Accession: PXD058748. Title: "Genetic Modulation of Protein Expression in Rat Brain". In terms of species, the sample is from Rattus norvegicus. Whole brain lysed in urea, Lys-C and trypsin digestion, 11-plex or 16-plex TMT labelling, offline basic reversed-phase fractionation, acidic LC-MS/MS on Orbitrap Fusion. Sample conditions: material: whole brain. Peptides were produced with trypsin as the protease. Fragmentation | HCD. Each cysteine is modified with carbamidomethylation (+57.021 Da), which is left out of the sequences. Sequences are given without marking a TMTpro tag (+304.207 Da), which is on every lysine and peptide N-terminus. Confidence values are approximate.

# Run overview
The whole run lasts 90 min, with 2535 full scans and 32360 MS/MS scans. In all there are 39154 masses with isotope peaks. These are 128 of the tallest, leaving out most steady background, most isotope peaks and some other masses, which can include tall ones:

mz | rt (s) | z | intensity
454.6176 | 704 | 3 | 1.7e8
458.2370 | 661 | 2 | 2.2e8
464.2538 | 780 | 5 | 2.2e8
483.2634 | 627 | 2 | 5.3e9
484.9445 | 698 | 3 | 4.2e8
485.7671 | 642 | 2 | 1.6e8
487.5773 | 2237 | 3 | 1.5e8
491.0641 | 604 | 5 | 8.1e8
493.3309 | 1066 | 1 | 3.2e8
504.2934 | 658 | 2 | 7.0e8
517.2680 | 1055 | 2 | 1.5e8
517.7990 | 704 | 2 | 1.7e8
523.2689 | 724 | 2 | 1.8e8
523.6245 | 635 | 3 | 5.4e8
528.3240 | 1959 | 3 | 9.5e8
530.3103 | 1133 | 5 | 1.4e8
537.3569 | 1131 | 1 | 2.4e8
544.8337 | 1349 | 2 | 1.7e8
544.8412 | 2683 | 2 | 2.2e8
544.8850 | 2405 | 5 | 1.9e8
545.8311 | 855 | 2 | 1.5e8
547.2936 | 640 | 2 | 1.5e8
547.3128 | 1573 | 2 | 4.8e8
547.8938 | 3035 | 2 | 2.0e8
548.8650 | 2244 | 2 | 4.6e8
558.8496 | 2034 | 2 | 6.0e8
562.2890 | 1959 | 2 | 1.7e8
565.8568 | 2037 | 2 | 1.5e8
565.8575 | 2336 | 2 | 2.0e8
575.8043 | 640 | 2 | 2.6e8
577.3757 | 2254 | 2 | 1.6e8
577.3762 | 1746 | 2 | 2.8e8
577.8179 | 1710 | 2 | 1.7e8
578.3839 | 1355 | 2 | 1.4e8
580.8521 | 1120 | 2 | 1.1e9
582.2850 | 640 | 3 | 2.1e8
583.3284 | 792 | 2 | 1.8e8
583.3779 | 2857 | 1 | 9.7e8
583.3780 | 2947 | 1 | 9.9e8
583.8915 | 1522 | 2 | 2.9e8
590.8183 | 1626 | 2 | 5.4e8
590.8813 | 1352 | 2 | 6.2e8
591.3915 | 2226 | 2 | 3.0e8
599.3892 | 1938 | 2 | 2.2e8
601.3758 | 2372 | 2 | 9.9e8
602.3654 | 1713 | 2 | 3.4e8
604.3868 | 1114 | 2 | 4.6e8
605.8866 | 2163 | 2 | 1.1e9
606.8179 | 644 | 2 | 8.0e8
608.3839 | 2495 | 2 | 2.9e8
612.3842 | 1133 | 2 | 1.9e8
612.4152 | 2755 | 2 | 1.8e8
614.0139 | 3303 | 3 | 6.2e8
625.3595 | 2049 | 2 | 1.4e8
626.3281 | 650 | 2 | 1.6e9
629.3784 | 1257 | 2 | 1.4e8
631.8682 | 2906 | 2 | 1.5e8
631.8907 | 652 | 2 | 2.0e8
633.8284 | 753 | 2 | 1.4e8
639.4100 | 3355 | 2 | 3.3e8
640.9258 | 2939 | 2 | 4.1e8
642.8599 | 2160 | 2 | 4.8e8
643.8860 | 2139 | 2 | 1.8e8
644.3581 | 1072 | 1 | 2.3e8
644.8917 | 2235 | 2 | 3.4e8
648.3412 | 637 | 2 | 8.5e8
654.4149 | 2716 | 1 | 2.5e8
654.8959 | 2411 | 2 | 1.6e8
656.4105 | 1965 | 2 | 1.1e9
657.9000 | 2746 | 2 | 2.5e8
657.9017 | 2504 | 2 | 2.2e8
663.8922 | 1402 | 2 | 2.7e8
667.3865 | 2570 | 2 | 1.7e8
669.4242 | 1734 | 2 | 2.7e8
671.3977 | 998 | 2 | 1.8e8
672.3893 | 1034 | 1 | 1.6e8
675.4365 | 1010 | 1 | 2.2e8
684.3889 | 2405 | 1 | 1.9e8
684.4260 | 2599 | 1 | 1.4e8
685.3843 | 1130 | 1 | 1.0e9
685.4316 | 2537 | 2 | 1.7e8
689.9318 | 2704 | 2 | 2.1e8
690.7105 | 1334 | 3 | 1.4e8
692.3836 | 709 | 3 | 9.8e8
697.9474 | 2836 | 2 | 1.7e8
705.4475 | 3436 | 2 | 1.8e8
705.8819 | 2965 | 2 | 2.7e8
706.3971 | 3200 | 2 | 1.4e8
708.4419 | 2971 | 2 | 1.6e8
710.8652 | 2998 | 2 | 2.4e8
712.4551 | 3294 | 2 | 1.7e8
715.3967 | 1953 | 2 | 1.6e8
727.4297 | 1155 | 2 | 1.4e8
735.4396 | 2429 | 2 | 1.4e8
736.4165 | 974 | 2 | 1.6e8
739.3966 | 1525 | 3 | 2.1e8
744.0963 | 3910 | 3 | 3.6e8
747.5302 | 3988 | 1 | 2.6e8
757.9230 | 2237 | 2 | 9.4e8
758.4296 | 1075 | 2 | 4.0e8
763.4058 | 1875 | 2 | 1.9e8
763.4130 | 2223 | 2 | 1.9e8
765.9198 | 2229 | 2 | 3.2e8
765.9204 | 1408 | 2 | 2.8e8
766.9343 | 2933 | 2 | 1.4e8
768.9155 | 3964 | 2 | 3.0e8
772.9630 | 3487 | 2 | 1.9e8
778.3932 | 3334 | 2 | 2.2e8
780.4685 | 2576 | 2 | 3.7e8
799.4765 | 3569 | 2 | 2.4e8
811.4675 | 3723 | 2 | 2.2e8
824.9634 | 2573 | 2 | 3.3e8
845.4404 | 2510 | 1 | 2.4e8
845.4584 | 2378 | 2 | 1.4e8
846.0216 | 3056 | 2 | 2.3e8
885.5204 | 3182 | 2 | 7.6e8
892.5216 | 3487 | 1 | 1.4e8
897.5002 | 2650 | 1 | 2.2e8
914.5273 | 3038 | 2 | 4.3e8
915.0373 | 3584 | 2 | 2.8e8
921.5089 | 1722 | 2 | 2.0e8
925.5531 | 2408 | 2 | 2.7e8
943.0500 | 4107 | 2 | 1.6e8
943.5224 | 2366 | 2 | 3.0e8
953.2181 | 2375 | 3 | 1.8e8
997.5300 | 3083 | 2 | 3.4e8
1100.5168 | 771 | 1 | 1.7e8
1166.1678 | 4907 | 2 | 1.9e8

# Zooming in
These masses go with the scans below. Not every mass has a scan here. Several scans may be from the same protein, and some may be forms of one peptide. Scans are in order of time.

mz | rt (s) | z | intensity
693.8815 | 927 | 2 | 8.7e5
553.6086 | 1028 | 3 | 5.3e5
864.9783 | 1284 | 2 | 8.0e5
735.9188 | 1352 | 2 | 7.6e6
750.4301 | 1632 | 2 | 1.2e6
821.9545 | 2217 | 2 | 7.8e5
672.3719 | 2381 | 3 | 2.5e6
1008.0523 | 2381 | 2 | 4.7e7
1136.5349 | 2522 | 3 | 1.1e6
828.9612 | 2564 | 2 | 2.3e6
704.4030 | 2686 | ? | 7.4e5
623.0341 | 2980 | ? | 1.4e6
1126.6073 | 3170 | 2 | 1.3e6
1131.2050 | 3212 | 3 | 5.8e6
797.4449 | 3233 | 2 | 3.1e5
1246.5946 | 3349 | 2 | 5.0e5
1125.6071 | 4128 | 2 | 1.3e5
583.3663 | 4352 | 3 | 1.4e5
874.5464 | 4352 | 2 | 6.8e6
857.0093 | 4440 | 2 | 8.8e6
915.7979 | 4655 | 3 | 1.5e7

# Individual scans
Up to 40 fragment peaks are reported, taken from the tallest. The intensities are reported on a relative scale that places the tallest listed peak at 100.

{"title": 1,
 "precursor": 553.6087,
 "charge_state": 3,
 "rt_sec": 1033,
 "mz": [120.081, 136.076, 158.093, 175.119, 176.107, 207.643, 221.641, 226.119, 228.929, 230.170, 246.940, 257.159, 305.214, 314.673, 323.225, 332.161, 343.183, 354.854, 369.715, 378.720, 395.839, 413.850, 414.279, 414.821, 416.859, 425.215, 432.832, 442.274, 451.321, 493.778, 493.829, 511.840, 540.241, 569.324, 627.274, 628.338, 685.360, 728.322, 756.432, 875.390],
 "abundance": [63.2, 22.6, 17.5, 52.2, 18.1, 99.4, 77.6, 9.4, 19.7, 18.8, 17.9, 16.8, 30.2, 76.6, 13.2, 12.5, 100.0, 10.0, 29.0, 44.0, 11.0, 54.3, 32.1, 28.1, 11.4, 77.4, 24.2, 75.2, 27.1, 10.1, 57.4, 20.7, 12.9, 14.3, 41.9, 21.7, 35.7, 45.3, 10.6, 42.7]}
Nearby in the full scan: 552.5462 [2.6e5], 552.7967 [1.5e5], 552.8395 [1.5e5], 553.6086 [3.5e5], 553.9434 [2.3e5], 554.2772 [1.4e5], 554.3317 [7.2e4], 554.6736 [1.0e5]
Fragment ions: 120.081 = immonium F, 136.076 = immonium Y, 158.093 = y1-NH3, 175.119 = y1, 221.641 = b1++, 257.159 = b2++, 305.214 = intact tag, 314.673 = b3++, 343.183 = b4++, 414.279 = a1, 425.215 = y3, 442.274 = b1, 540.241 = y4, 627.274 = y5, 628.338 = b3, 685.360 = b4, 728.322 = y6, 875.390 = y7
Proposed sequence: HADGVFTSDYSR
ID confidence: 99%

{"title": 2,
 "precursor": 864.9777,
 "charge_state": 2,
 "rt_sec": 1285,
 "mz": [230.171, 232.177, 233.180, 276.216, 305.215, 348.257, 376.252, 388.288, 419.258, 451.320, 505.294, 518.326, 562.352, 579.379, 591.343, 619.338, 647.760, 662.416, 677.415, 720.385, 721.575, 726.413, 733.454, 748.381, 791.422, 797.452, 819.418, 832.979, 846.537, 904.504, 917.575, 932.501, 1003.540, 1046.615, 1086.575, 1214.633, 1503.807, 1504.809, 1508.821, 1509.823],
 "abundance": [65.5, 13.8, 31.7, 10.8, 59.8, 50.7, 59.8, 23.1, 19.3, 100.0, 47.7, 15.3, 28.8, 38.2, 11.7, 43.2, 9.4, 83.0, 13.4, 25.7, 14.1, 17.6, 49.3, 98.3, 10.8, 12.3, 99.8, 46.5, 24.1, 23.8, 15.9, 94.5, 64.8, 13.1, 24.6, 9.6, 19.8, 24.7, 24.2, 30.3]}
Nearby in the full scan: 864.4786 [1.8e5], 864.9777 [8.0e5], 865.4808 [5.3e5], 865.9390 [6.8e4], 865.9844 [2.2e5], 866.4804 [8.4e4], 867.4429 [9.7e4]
Fragment ions: 305.215 = intact tag, 348.257 = a1, 376.252 = b1, 451.320 = y1, 505.294 = b2, 562.352 = y2-NH3, 579.379 = y2, 591.343 = a3, 619.338 = b3, 662.416 = y3-CH4SO, 720.385 = a4, 726.413 = y3, 733.454 = y4-CH4SO, 748.381 = b4, 791.422 = a5, 797.452 = y4, 819.418 = b5, 832.979 = precursor-CH4SO++, 846.537 = y5-CH4SO, 904.504 = a6, 917.575 = y6-CH4SO, 932.501 = b6, 1003.540 = b7, 1046.615 = y7-CH4SO, 1086.575 = b8-CH4SO, 1214.633 = b9-CH4SO
Proposed sequence: AENEALAM(ox)QK
ID confidence: 99%

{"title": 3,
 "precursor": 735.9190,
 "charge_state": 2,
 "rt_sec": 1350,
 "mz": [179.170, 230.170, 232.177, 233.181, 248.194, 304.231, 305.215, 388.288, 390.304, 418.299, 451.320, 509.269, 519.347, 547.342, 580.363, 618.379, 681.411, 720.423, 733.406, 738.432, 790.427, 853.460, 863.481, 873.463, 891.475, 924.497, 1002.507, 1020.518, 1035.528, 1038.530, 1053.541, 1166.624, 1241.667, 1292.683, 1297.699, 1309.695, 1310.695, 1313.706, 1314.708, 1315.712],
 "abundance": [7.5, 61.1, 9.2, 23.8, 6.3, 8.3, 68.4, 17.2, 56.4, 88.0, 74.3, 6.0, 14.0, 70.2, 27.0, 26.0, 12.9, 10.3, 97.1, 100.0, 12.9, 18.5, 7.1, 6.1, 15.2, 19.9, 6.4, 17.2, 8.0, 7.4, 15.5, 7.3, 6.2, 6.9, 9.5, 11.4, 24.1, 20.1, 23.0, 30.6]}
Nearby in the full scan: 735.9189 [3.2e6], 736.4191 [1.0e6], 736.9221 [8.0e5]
Fragment ions: 305.215 = intact tag, 390.304 = a1, 418.299 = b1, 451.320 = y1, 519.347 = a2, 547.342 = b2, 580.363 = y2, 618.379 = b3, 681.411 = y3, 720.423 = y4-H2O, 733.406 = b4, 738.432 = y4, 790.427 = b5, 853.460 = y5, 863.481 = a6, 873.463 = b6-H2O, 891.475 = b6, 924.497 = y6, 1002.507 = b7-H2O, 1020.518 = b7, 1035.528 = y7-H2O, 1053.541 = y7
Proposed sequence: LEADGTEK
ID confidence: 99%

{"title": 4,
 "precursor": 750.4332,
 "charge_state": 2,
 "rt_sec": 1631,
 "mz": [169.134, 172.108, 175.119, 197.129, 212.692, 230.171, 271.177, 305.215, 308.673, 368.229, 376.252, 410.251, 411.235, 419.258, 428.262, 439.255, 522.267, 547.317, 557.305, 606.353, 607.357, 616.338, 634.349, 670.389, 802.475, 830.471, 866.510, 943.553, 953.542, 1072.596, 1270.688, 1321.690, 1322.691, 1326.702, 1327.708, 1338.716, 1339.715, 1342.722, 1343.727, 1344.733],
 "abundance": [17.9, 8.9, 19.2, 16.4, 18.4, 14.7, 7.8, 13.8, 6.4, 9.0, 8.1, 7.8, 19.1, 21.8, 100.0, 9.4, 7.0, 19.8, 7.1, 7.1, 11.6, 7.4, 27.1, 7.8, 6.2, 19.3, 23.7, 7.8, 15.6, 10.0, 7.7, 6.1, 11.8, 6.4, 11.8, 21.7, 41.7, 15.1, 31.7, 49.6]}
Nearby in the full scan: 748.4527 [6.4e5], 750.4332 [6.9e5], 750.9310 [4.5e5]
Fragment ions: 169.134 = int. PV-CO, 175.119 = y1, 197.129 = int. PV, 305.215 = intact tag, 410.251 = y4-H2O, 411.235 = y4-NH3, 419.258 = b1, 428.262 = y4, 439.255 = int. PVLE, 547.317 = b2, 557.305 = y5, 606.353 = a3, 616.338 = b3-H2O, 634.349 = b3, 670.389 = y6, 802.475 = a5, 830.471 = b5, 866.510 = y8, 943.553 = b6, 953.542 = y9, 1072.596 = b7
Proposed sequence: NQSPVLEPVGR
ID confidence: 99%

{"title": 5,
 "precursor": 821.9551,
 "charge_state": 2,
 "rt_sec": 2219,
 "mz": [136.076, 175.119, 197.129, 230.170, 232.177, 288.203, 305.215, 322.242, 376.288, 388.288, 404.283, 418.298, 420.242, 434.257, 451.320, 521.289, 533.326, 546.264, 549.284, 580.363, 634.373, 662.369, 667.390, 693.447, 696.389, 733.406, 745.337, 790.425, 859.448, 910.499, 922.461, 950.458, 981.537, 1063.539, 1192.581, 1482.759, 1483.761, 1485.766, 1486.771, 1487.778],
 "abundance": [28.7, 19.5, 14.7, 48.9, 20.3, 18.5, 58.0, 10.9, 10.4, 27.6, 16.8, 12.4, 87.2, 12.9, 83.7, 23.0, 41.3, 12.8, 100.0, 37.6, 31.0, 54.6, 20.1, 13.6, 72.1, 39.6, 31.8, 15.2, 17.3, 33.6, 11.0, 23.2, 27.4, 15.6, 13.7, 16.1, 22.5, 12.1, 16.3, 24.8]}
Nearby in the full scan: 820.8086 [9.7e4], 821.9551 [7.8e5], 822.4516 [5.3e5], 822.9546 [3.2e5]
Fragment ions: 305.215 = intact tag, 420.242 = b1, 451.320 = y1, 521.289 = a2, 549.284 = b2, 580.363 = y2, 634.373 = a3, 662.369 = b3, 693.447 = y3, 733.406 = b4, 790.425 = b5, 910.499 = y5, 922.461 = a6, 950.458 = b6, 981.537 = y6, 1063.539 = b7, 1192.581 = b8
Proposed sequence: DEIAGCIEK
ID confidence: 99%

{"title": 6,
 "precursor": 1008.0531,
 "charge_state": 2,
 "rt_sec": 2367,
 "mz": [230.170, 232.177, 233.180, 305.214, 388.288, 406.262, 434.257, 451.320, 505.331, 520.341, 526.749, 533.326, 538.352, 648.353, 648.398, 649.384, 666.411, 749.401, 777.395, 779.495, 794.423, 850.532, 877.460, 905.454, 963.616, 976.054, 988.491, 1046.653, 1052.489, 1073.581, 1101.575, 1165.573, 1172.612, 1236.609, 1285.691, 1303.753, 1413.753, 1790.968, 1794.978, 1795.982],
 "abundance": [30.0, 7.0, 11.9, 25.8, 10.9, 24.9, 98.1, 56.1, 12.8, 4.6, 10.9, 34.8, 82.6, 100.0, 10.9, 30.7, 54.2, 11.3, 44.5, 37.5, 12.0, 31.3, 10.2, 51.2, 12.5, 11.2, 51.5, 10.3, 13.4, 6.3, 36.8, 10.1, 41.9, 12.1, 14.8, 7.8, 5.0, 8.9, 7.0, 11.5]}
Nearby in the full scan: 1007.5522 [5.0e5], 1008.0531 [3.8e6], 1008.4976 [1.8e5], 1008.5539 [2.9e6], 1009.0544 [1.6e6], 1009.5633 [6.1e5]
Fragment ions: 305.214 = intact tag, 406.262 = a1, 434.257 = b1, 451.320 = y1, 505.331 = a2, 520.341 = y2-H2O, 533.326 = b2, 538.352 = y2, 648.353 = b3, 648.398 = y3-H2O, 649.384 = y3-NH3, 666.411 = y3, 749.401 = a4, 777.395 = b4, 779.495 = y4, 850.532 = y5, 877.460 = a5, 905.454 = b5, 963.616 = y6, 976.054 = precursor-CH4SO++, 988.491 = b6-CH4SO, 1046.653 = y7-CH4SO, 1052.489 = b6, 1101.575 = b7-CH4SO, 1165.573 = b7, 1172.612 = b8-CH4SO, 1236.609 = b8, 1285.691 = b9-CH4SO, 1303.753 = y9-CH4SO, 1413.753 = b10-CH4SO
Proposed sequence: EVDEQM(ox)LAIQSK
ID confidence: 99%

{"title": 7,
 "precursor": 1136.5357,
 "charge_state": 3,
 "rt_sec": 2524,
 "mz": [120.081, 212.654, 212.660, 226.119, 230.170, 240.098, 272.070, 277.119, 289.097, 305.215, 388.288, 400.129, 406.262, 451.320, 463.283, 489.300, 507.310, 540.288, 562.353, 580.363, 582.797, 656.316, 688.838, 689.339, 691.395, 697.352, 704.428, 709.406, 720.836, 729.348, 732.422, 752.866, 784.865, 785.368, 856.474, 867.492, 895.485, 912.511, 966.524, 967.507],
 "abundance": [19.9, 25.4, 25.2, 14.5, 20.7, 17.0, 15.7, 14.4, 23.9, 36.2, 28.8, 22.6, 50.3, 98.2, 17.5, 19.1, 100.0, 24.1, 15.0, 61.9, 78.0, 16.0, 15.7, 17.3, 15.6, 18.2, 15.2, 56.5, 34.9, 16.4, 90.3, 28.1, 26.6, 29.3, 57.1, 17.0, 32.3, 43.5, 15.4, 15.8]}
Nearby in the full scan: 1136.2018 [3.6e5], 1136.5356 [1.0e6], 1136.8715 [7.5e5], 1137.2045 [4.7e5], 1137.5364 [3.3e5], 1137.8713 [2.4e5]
Fragment ions: 120.081 = immonium F, 226.119 = int. PQ, 277.119 = int. FE, 289.097 = int. QC, 305.215 = intact tag, 406.262 = b1, 451.320 = y1, 489.300 = b2-H2O, 507.310 = b2, 562.353 = y2-H2O, 580.363 = y2, 691.395 = y3-H2O, 704.428 = a4, 709.406 = y3, 732.422 = b4, 856.474 = y4, 867.492 = a5, 895.485 = b5, 966.524 = y5-H2O, 967.507 = y5-NH3
Proposed sequence: TTPQYM(ox)EGM(ox)EQVFEQCQQFEEK
ID confidence: 90%

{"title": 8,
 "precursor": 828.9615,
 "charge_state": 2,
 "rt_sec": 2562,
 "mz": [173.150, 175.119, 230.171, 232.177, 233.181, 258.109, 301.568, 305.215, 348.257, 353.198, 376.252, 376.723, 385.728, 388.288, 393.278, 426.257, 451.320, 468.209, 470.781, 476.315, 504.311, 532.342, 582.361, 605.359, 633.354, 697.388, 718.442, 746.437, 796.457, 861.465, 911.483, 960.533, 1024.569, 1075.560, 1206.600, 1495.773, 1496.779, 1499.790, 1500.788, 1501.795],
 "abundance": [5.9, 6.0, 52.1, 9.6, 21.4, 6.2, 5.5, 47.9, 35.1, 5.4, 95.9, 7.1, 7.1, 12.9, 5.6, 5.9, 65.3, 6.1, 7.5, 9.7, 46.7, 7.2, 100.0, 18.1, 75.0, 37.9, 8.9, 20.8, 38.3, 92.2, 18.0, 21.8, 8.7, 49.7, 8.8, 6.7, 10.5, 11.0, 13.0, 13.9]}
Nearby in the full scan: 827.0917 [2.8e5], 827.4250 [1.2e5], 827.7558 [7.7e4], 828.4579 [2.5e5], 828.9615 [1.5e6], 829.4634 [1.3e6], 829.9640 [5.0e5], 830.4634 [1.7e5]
Fragment ions: 258.109 = int. QE, 305.215 = intact tag, 348.257 = a1, 376.252 = b1, 451.320 = y1, 476.315 = a2, 504.311 = b2, 582.361 = y2, 605.359 = a3, 633.354 = b3, 697.388 = y3, 718.442 = a4, 746.437 = b4, 796.457 = y4, 861.465 = b5, 911.483 = y5, 960.533 = b6, 1024.569 = y6, 1075.560 = b7, 1206.600 = b8
Proposed sequence: AQELDVDMK
ID confidence: 99%

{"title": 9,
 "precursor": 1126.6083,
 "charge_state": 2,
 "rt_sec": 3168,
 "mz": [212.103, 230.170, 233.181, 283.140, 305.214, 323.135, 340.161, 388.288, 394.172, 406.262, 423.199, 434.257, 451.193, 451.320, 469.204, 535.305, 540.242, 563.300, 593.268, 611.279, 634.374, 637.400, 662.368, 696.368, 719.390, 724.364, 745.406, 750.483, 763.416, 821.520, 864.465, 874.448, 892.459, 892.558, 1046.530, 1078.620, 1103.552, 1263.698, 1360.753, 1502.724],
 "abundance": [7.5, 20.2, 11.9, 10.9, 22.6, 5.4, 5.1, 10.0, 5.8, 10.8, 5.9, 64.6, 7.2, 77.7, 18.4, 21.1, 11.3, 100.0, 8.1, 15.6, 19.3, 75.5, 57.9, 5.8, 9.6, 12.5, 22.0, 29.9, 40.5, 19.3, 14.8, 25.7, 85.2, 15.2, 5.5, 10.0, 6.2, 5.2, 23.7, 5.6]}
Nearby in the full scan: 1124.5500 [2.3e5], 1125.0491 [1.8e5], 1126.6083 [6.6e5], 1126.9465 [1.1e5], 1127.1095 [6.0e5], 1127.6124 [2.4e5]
Fragment ions: 212.103 = int. PGG, 283.140 = int. PGGA, 305.214 = intact tag, 340.161 = int. PGGAG, 406.262 = a1, 434.257 = b1, 451.320 = y1, 469.204 = int. PGGAGE, 535.305 = a2, 563.300 = b2, 634.374 = a3, 637.400 = y2, 662.368 = b3, 745.406 = y12++, 750.483 = y3, 763.416 = b4, 821.520 = y4, 864.465 = a5, 874.448 = b5-H2O, 892.459 = b5, 892.558 = y5, 1046.530 = b7, 1078.620 = y7, 1103.552 = b8, 1263.698 = y10, 1360.753 = y11, 1502.724 = b13
Proposed sequence: EEVTEPGGAGEAALWK
ID confidence: 99%

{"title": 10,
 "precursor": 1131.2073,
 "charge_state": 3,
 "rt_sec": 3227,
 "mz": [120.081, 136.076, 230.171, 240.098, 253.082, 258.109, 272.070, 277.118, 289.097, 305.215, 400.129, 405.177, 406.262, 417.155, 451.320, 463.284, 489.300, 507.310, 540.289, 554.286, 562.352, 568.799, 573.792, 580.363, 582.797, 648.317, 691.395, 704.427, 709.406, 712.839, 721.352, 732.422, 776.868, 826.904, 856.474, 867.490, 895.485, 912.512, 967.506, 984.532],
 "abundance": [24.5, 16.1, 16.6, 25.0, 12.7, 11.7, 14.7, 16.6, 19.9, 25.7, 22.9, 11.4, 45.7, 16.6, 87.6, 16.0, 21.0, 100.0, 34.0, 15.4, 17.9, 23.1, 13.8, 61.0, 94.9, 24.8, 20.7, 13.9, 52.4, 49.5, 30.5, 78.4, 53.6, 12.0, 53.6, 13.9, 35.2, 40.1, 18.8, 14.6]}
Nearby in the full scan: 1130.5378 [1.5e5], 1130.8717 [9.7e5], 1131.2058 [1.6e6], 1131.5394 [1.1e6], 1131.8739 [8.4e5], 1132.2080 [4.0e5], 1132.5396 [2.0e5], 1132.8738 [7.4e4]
Compared with scan 7, this peptide measures about 15.99 Da lighter. The peaks in common include that scan's b1, b2, b4, b5, y1, y2, y3 and y4.
Fragment ions: 120.081 = immonium F, 136.076 = immonium Y, 240.098 = int. EQ-H2O, 258.109 = int. EQ, 277.118 = int. FE, 289.097 = int. QC, 305.215 = intact tag, 405.177 = int. FEQ, 406.262 = b1, 417.155 = int. QCQ, 451.320 = y1, 489.300 = b2-H2O, 507.310 = b2, 562.352 = y2-H2O, 580.363 = y2, 691.395 = y3-H2O, 704.427 = a4, 709.406 = y3, 732.422 = b4, 856.474 = y4, 867.490 = a5, 895.485 = b5, 967.506 = y5-NH3, 984.532 = y5
Proposed sequence: TTPQYM(ox)EGMEQVFEQCQQFEEK
ID confidence: 50%
Runners-up: TTPQYMEGM(ox)EQVFEQCQQFEEK (40%)
The doubt is over which residue is modified.

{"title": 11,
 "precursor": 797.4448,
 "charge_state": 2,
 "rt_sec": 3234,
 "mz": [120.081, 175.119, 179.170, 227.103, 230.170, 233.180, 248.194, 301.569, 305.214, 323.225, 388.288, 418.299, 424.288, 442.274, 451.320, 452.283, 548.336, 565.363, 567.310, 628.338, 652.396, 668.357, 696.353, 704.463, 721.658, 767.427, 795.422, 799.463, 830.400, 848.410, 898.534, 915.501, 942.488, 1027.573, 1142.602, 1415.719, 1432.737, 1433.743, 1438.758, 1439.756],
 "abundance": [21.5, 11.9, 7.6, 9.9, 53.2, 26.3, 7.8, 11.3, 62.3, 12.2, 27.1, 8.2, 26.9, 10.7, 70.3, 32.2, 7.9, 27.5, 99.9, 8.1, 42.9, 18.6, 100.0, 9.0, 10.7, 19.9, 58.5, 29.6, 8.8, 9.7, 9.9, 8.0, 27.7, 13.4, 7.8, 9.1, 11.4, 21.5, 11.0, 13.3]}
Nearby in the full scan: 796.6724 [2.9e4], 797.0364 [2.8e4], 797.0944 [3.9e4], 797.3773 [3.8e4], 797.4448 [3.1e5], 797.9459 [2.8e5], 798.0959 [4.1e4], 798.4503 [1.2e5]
Fragment ions: 120.081 = immonium F, 305.214 = intact tag, 424.288 = a1, 451.320 = y1, 452.283 = b1, 548.336 = y2-NH3, 565.363 = y2, 567.310 = b2, 652.396 = y3, 668.357 = a3, 696.353 = b3, 767.427 = a4, 795.422 = b4, 799.463 = y4, 898.534 = y5, 942.488 = b5, 1027.573 = y6, 1142.602 = y7
Proposed sequence: FDEVFSNK
ID confidence: 99%

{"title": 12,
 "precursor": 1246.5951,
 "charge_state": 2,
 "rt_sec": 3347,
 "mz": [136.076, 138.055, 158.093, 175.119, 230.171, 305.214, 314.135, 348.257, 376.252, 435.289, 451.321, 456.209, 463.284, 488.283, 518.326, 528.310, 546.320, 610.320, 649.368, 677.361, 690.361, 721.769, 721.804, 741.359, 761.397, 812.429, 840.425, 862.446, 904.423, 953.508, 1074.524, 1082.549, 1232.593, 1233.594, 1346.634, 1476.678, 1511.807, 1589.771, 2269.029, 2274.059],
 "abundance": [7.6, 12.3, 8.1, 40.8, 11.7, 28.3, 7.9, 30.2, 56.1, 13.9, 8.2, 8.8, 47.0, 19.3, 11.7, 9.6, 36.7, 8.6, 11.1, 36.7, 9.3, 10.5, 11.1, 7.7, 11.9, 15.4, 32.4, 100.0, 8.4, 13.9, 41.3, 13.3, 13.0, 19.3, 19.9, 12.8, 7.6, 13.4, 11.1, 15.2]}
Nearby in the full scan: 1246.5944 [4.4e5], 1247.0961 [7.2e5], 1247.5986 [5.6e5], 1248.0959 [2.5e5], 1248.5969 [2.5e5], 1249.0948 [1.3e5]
Fragment ions: 136.076 = immonium Y, 158.093 = y1-NH3, 175.119 = y1, 305.214 = intact tag, 314.135 = int. TPD, 348.257 = a1, 376.252 = b1, 435.289 = a2, 456.209 = int. PDTAA, 463.284 = b2, 488.283 = y4, 546.320 = b3-CH4SO, 610.320 = b3, 677.361 = b4-CH4SO, 690.361 = y6, 741.359 = b4, 761.397 = y7, 840.425 = b5-CH4SO, 862.446 = y8, 904.423 = b5, 953.508 = b6-CH4SO, 1074.524 = y10, 1082.549 = b7-CH4SO, 1232.593 = y12, 1233.594 = y12 M+1, 1346.634 = y13
Proposed sequence: ASM(ox)MYLENGTPDTAAMALER
ID confidence: 85%
Runners-up: ASMM(ox)YLENGTPDTAAMALER (10%)
The doubt is over which residue is modified.

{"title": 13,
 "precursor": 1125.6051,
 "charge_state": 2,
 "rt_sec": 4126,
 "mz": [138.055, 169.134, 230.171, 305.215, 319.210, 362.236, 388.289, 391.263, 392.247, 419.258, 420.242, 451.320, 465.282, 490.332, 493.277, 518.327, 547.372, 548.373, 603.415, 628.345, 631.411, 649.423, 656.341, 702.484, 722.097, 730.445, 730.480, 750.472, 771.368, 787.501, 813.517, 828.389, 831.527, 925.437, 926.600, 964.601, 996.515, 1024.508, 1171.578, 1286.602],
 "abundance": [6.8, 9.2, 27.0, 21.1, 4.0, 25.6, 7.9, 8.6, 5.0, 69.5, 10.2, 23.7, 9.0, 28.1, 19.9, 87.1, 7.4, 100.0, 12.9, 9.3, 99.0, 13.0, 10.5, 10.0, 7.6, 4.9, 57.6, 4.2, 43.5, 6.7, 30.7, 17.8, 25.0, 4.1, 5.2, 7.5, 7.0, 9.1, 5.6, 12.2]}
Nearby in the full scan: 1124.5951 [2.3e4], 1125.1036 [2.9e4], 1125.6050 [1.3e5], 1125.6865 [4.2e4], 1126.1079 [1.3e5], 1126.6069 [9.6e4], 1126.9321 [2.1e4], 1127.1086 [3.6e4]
Fragment ions: 305.215 = intact tag, 362.236 = b1, 451.320 = y1, 465.282 = a2, 493.277 = b2, 548.373 = y2, 628.345 = a3, 631.411 = y3-H2O, 649.423 = y3, 656.341 = b3, 750.472 = y4, 771.368 = b4, 828.389 = b5, 925.437 = b6, 964.601 = y6, 996.515 = a7, 1024.508 = b7, 1171.578 = b8, 1286.602 = b9
Proposed sequence: GMYDGPVFDLTTTPK
ID confidence: 99%

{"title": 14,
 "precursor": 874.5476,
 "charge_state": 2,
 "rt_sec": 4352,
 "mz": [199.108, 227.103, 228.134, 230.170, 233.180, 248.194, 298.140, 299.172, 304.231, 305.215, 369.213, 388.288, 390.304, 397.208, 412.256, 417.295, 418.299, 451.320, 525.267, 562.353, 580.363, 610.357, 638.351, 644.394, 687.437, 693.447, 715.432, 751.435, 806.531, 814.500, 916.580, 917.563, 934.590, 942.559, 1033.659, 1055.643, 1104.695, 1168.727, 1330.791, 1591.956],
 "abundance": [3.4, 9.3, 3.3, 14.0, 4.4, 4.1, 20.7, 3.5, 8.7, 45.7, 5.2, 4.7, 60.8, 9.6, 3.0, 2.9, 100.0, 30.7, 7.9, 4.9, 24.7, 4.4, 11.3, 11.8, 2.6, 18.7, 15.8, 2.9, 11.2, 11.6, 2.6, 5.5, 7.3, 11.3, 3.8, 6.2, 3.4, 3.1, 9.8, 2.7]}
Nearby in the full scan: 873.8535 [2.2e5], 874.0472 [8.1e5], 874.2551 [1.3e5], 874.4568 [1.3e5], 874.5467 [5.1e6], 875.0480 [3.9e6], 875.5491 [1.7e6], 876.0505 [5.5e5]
Fragment ions: 199.108 = int. PE-CO, 227.103 = int. PE, 228.134 = int. VQ, 298.140 = int. PEA, 299.172 = int. AVQ, 305.215 = intact tag, 390.304 = a1, 397.208 = int. PEAV, 412.256 = int. AVQL, 418.299 = b1, 451.320 = y1, 525.267 = int. PEAVQ, 562.353 = y2-H2O, 580.363 = y2, 638.351 = int. PEAVQL, 644.394 = b3, 687.437 = a4, 693.447 = y3, 715.432 = b4, 806.531 = y4, 814.500 = b5, 916.580 = y5-H2O, 917.563 = y5-NH3, 934.590 = y5, 942.559 = b6, 1033.659 = y6, 1055.643 = b7, 1104.695 = y7, 1168.727 = b8, 1330.791 = y9
Proposed sequence: LPEAVQLIEK
ID confidence: 99%

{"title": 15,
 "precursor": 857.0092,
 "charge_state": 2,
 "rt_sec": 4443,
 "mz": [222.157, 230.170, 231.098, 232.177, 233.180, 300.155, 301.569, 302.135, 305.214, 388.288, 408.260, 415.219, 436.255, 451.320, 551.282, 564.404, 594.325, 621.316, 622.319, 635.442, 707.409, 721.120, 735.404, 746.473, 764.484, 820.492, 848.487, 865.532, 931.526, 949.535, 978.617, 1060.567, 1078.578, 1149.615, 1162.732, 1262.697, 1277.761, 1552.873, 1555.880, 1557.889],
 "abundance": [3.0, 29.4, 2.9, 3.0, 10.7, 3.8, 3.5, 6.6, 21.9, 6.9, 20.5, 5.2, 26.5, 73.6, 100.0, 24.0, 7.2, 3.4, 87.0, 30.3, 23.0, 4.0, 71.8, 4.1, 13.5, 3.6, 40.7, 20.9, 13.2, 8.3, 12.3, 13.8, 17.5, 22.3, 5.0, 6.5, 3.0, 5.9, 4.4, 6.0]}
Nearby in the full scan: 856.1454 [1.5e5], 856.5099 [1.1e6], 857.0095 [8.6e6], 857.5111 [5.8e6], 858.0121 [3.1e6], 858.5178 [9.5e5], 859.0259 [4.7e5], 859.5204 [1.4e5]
Fragment ions: 231.098 = int. TE, 300.155 = int. DAI, 302.135 = int. TEA, 305.214 = intact tag, 408.260 = a1, 415.219 = int. LTEA, 436.255 = b1, 451.320 = y1, 551.282 = b2, 564.404 = y2, 594.325 = a3, 622.319 = b3, 635.442 = y3, 707.409 = a4, 735.404 = b4, 746.473 = y4-H2O, 764.484 = y4, 820.492 = a5, 848.487 = b5, 865.532 = y5, 931.526 = b6-H2O, 949.535 = b6, 978.617 = y6, 1060.567 = b7-H2O, 1078.578 = b7, 1149.615 = b8, 1162.732 = y8, 1262.697 = b9, 1277.761 = y9
Proposed sequence: MDAILTEAIK
ID confidence: 99%

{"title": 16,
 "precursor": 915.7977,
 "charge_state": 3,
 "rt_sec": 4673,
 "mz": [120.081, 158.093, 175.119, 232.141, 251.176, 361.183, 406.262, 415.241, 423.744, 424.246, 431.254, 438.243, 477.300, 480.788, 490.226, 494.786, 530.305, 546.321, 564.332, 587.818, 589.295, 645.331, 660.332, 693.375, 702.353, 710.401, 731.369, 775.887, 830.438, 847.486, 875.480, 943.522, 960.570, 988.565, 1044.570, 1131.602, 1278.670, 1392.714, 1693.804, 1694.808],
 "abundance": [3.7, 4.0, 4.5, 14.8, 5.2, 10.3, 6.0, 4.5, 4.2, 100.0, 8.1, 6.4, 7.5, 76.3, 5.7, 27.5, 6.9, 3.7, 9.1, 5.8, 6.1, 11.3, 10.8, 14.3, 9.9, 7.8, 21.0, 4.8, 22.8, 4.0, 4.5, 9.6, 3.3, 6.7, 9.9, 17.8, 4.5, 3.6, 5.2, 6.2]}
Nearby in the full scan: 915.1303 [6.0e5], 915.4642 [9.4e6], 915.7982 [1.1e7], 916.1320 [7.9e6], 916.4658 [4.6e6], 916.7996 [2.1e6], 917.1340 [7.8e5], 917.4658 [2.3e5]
Fragment ions: 120.081 = immonium F, 158.093 = y1-NH3, 175.119 = y1, 232.141 = y2, 361.183 = y3, 406.262 = b1, 477.300 = b2, 490.226 = y4, 546.321 = b3-H2O, 564.332 = b3, 589.295 = y5, 660.332 = y6, 693.375 = b4, 731.369 = y7, 830.438 = y8, 875.480 = b6-CH4SO, 943.522 = y9, 988.565 = b7-CH4SO, 1044.570 = y10, 1131.602 = y11, 1278.670 = y12, 1392.714 = y13, 1693.804 = y16, 1694.808 = y16 M+1
Proposed sequence: TASEM(ox)VLADDNFSTIVAAVEEGR
ID confidence: 90%

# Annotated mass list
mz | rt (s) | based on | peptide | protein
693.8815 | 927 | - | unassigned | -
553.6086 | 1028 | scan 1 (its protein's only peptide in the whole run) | HADGVFTSDYSR | Vip (rests on one peptide)
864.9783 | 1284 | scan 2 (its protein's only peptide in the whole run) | AENEALAM(ox)QK | Bcap31 (rests on one peptide)
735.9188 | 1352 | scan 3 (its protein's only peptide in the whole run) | LEADGTEK | Exoc2 (rests on one peptide)
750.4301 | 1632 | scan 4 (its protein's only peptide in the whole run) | NQSPVLEPVGR | Rps6ka3 (rests on one peptide)
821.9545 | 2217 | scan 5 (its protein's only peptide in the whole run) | DEIAGCIEK | Psmd8 (rests on one peptide)
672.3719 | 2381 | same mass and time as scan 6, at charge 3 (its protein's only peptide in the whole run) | EVDEQM(ox)LAIQSK | Tubb3 (rests on one peptide)
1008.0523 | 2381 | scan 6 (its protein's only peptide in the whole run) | EVDEQM(ox)LAIQSK | Tubb3 (rests on one peptide)
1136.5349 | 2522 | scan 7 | TTPQYM(ox)EGM(ox)EQVFEQCQQFEEK | Pacsin1
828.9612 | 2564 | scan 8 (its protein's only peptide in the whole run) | AQELDVDMK | Ndufs8 (rests on one peptide)
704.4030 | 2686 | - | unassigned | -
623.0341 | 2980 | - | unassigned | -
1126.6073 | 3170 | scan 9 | EEVTEPGGAGEAALWK | Tdrkh
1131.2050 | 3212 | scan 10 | TTPQYM(ox)EGMEQVFEQCQQFEEK (site uncertain) | Pacsin1
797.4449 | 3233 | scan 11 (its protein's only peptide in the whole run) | FDEVFSNK | Wapl (rests on one peptide)
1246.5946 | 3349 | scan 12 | ASM(ox)MYLENGTPDTAAMALER (site uncertain) | Napg
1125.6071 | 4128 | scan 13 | GMYDGPVFDLTTTPK | Dpysl3
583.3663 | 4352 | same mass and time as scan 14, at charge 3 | LPEAVQLIEK | Napg
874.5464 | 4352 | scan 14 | LPEAVQLIEK | Napg
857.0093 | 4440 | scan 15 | MDAILTEAIK | Hp1bp3
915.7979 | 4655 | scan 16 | TASEM(ox)VLADDNFSTIVAAVEEGR | Atp2a2 (or a close relative)

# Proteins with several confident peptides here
- Scans 12 and 14: 2 peptides of Gamma-soluble NSF attachment protein (Napg, A6IXL2). These scans cover residues 91-120 of its 312 residues.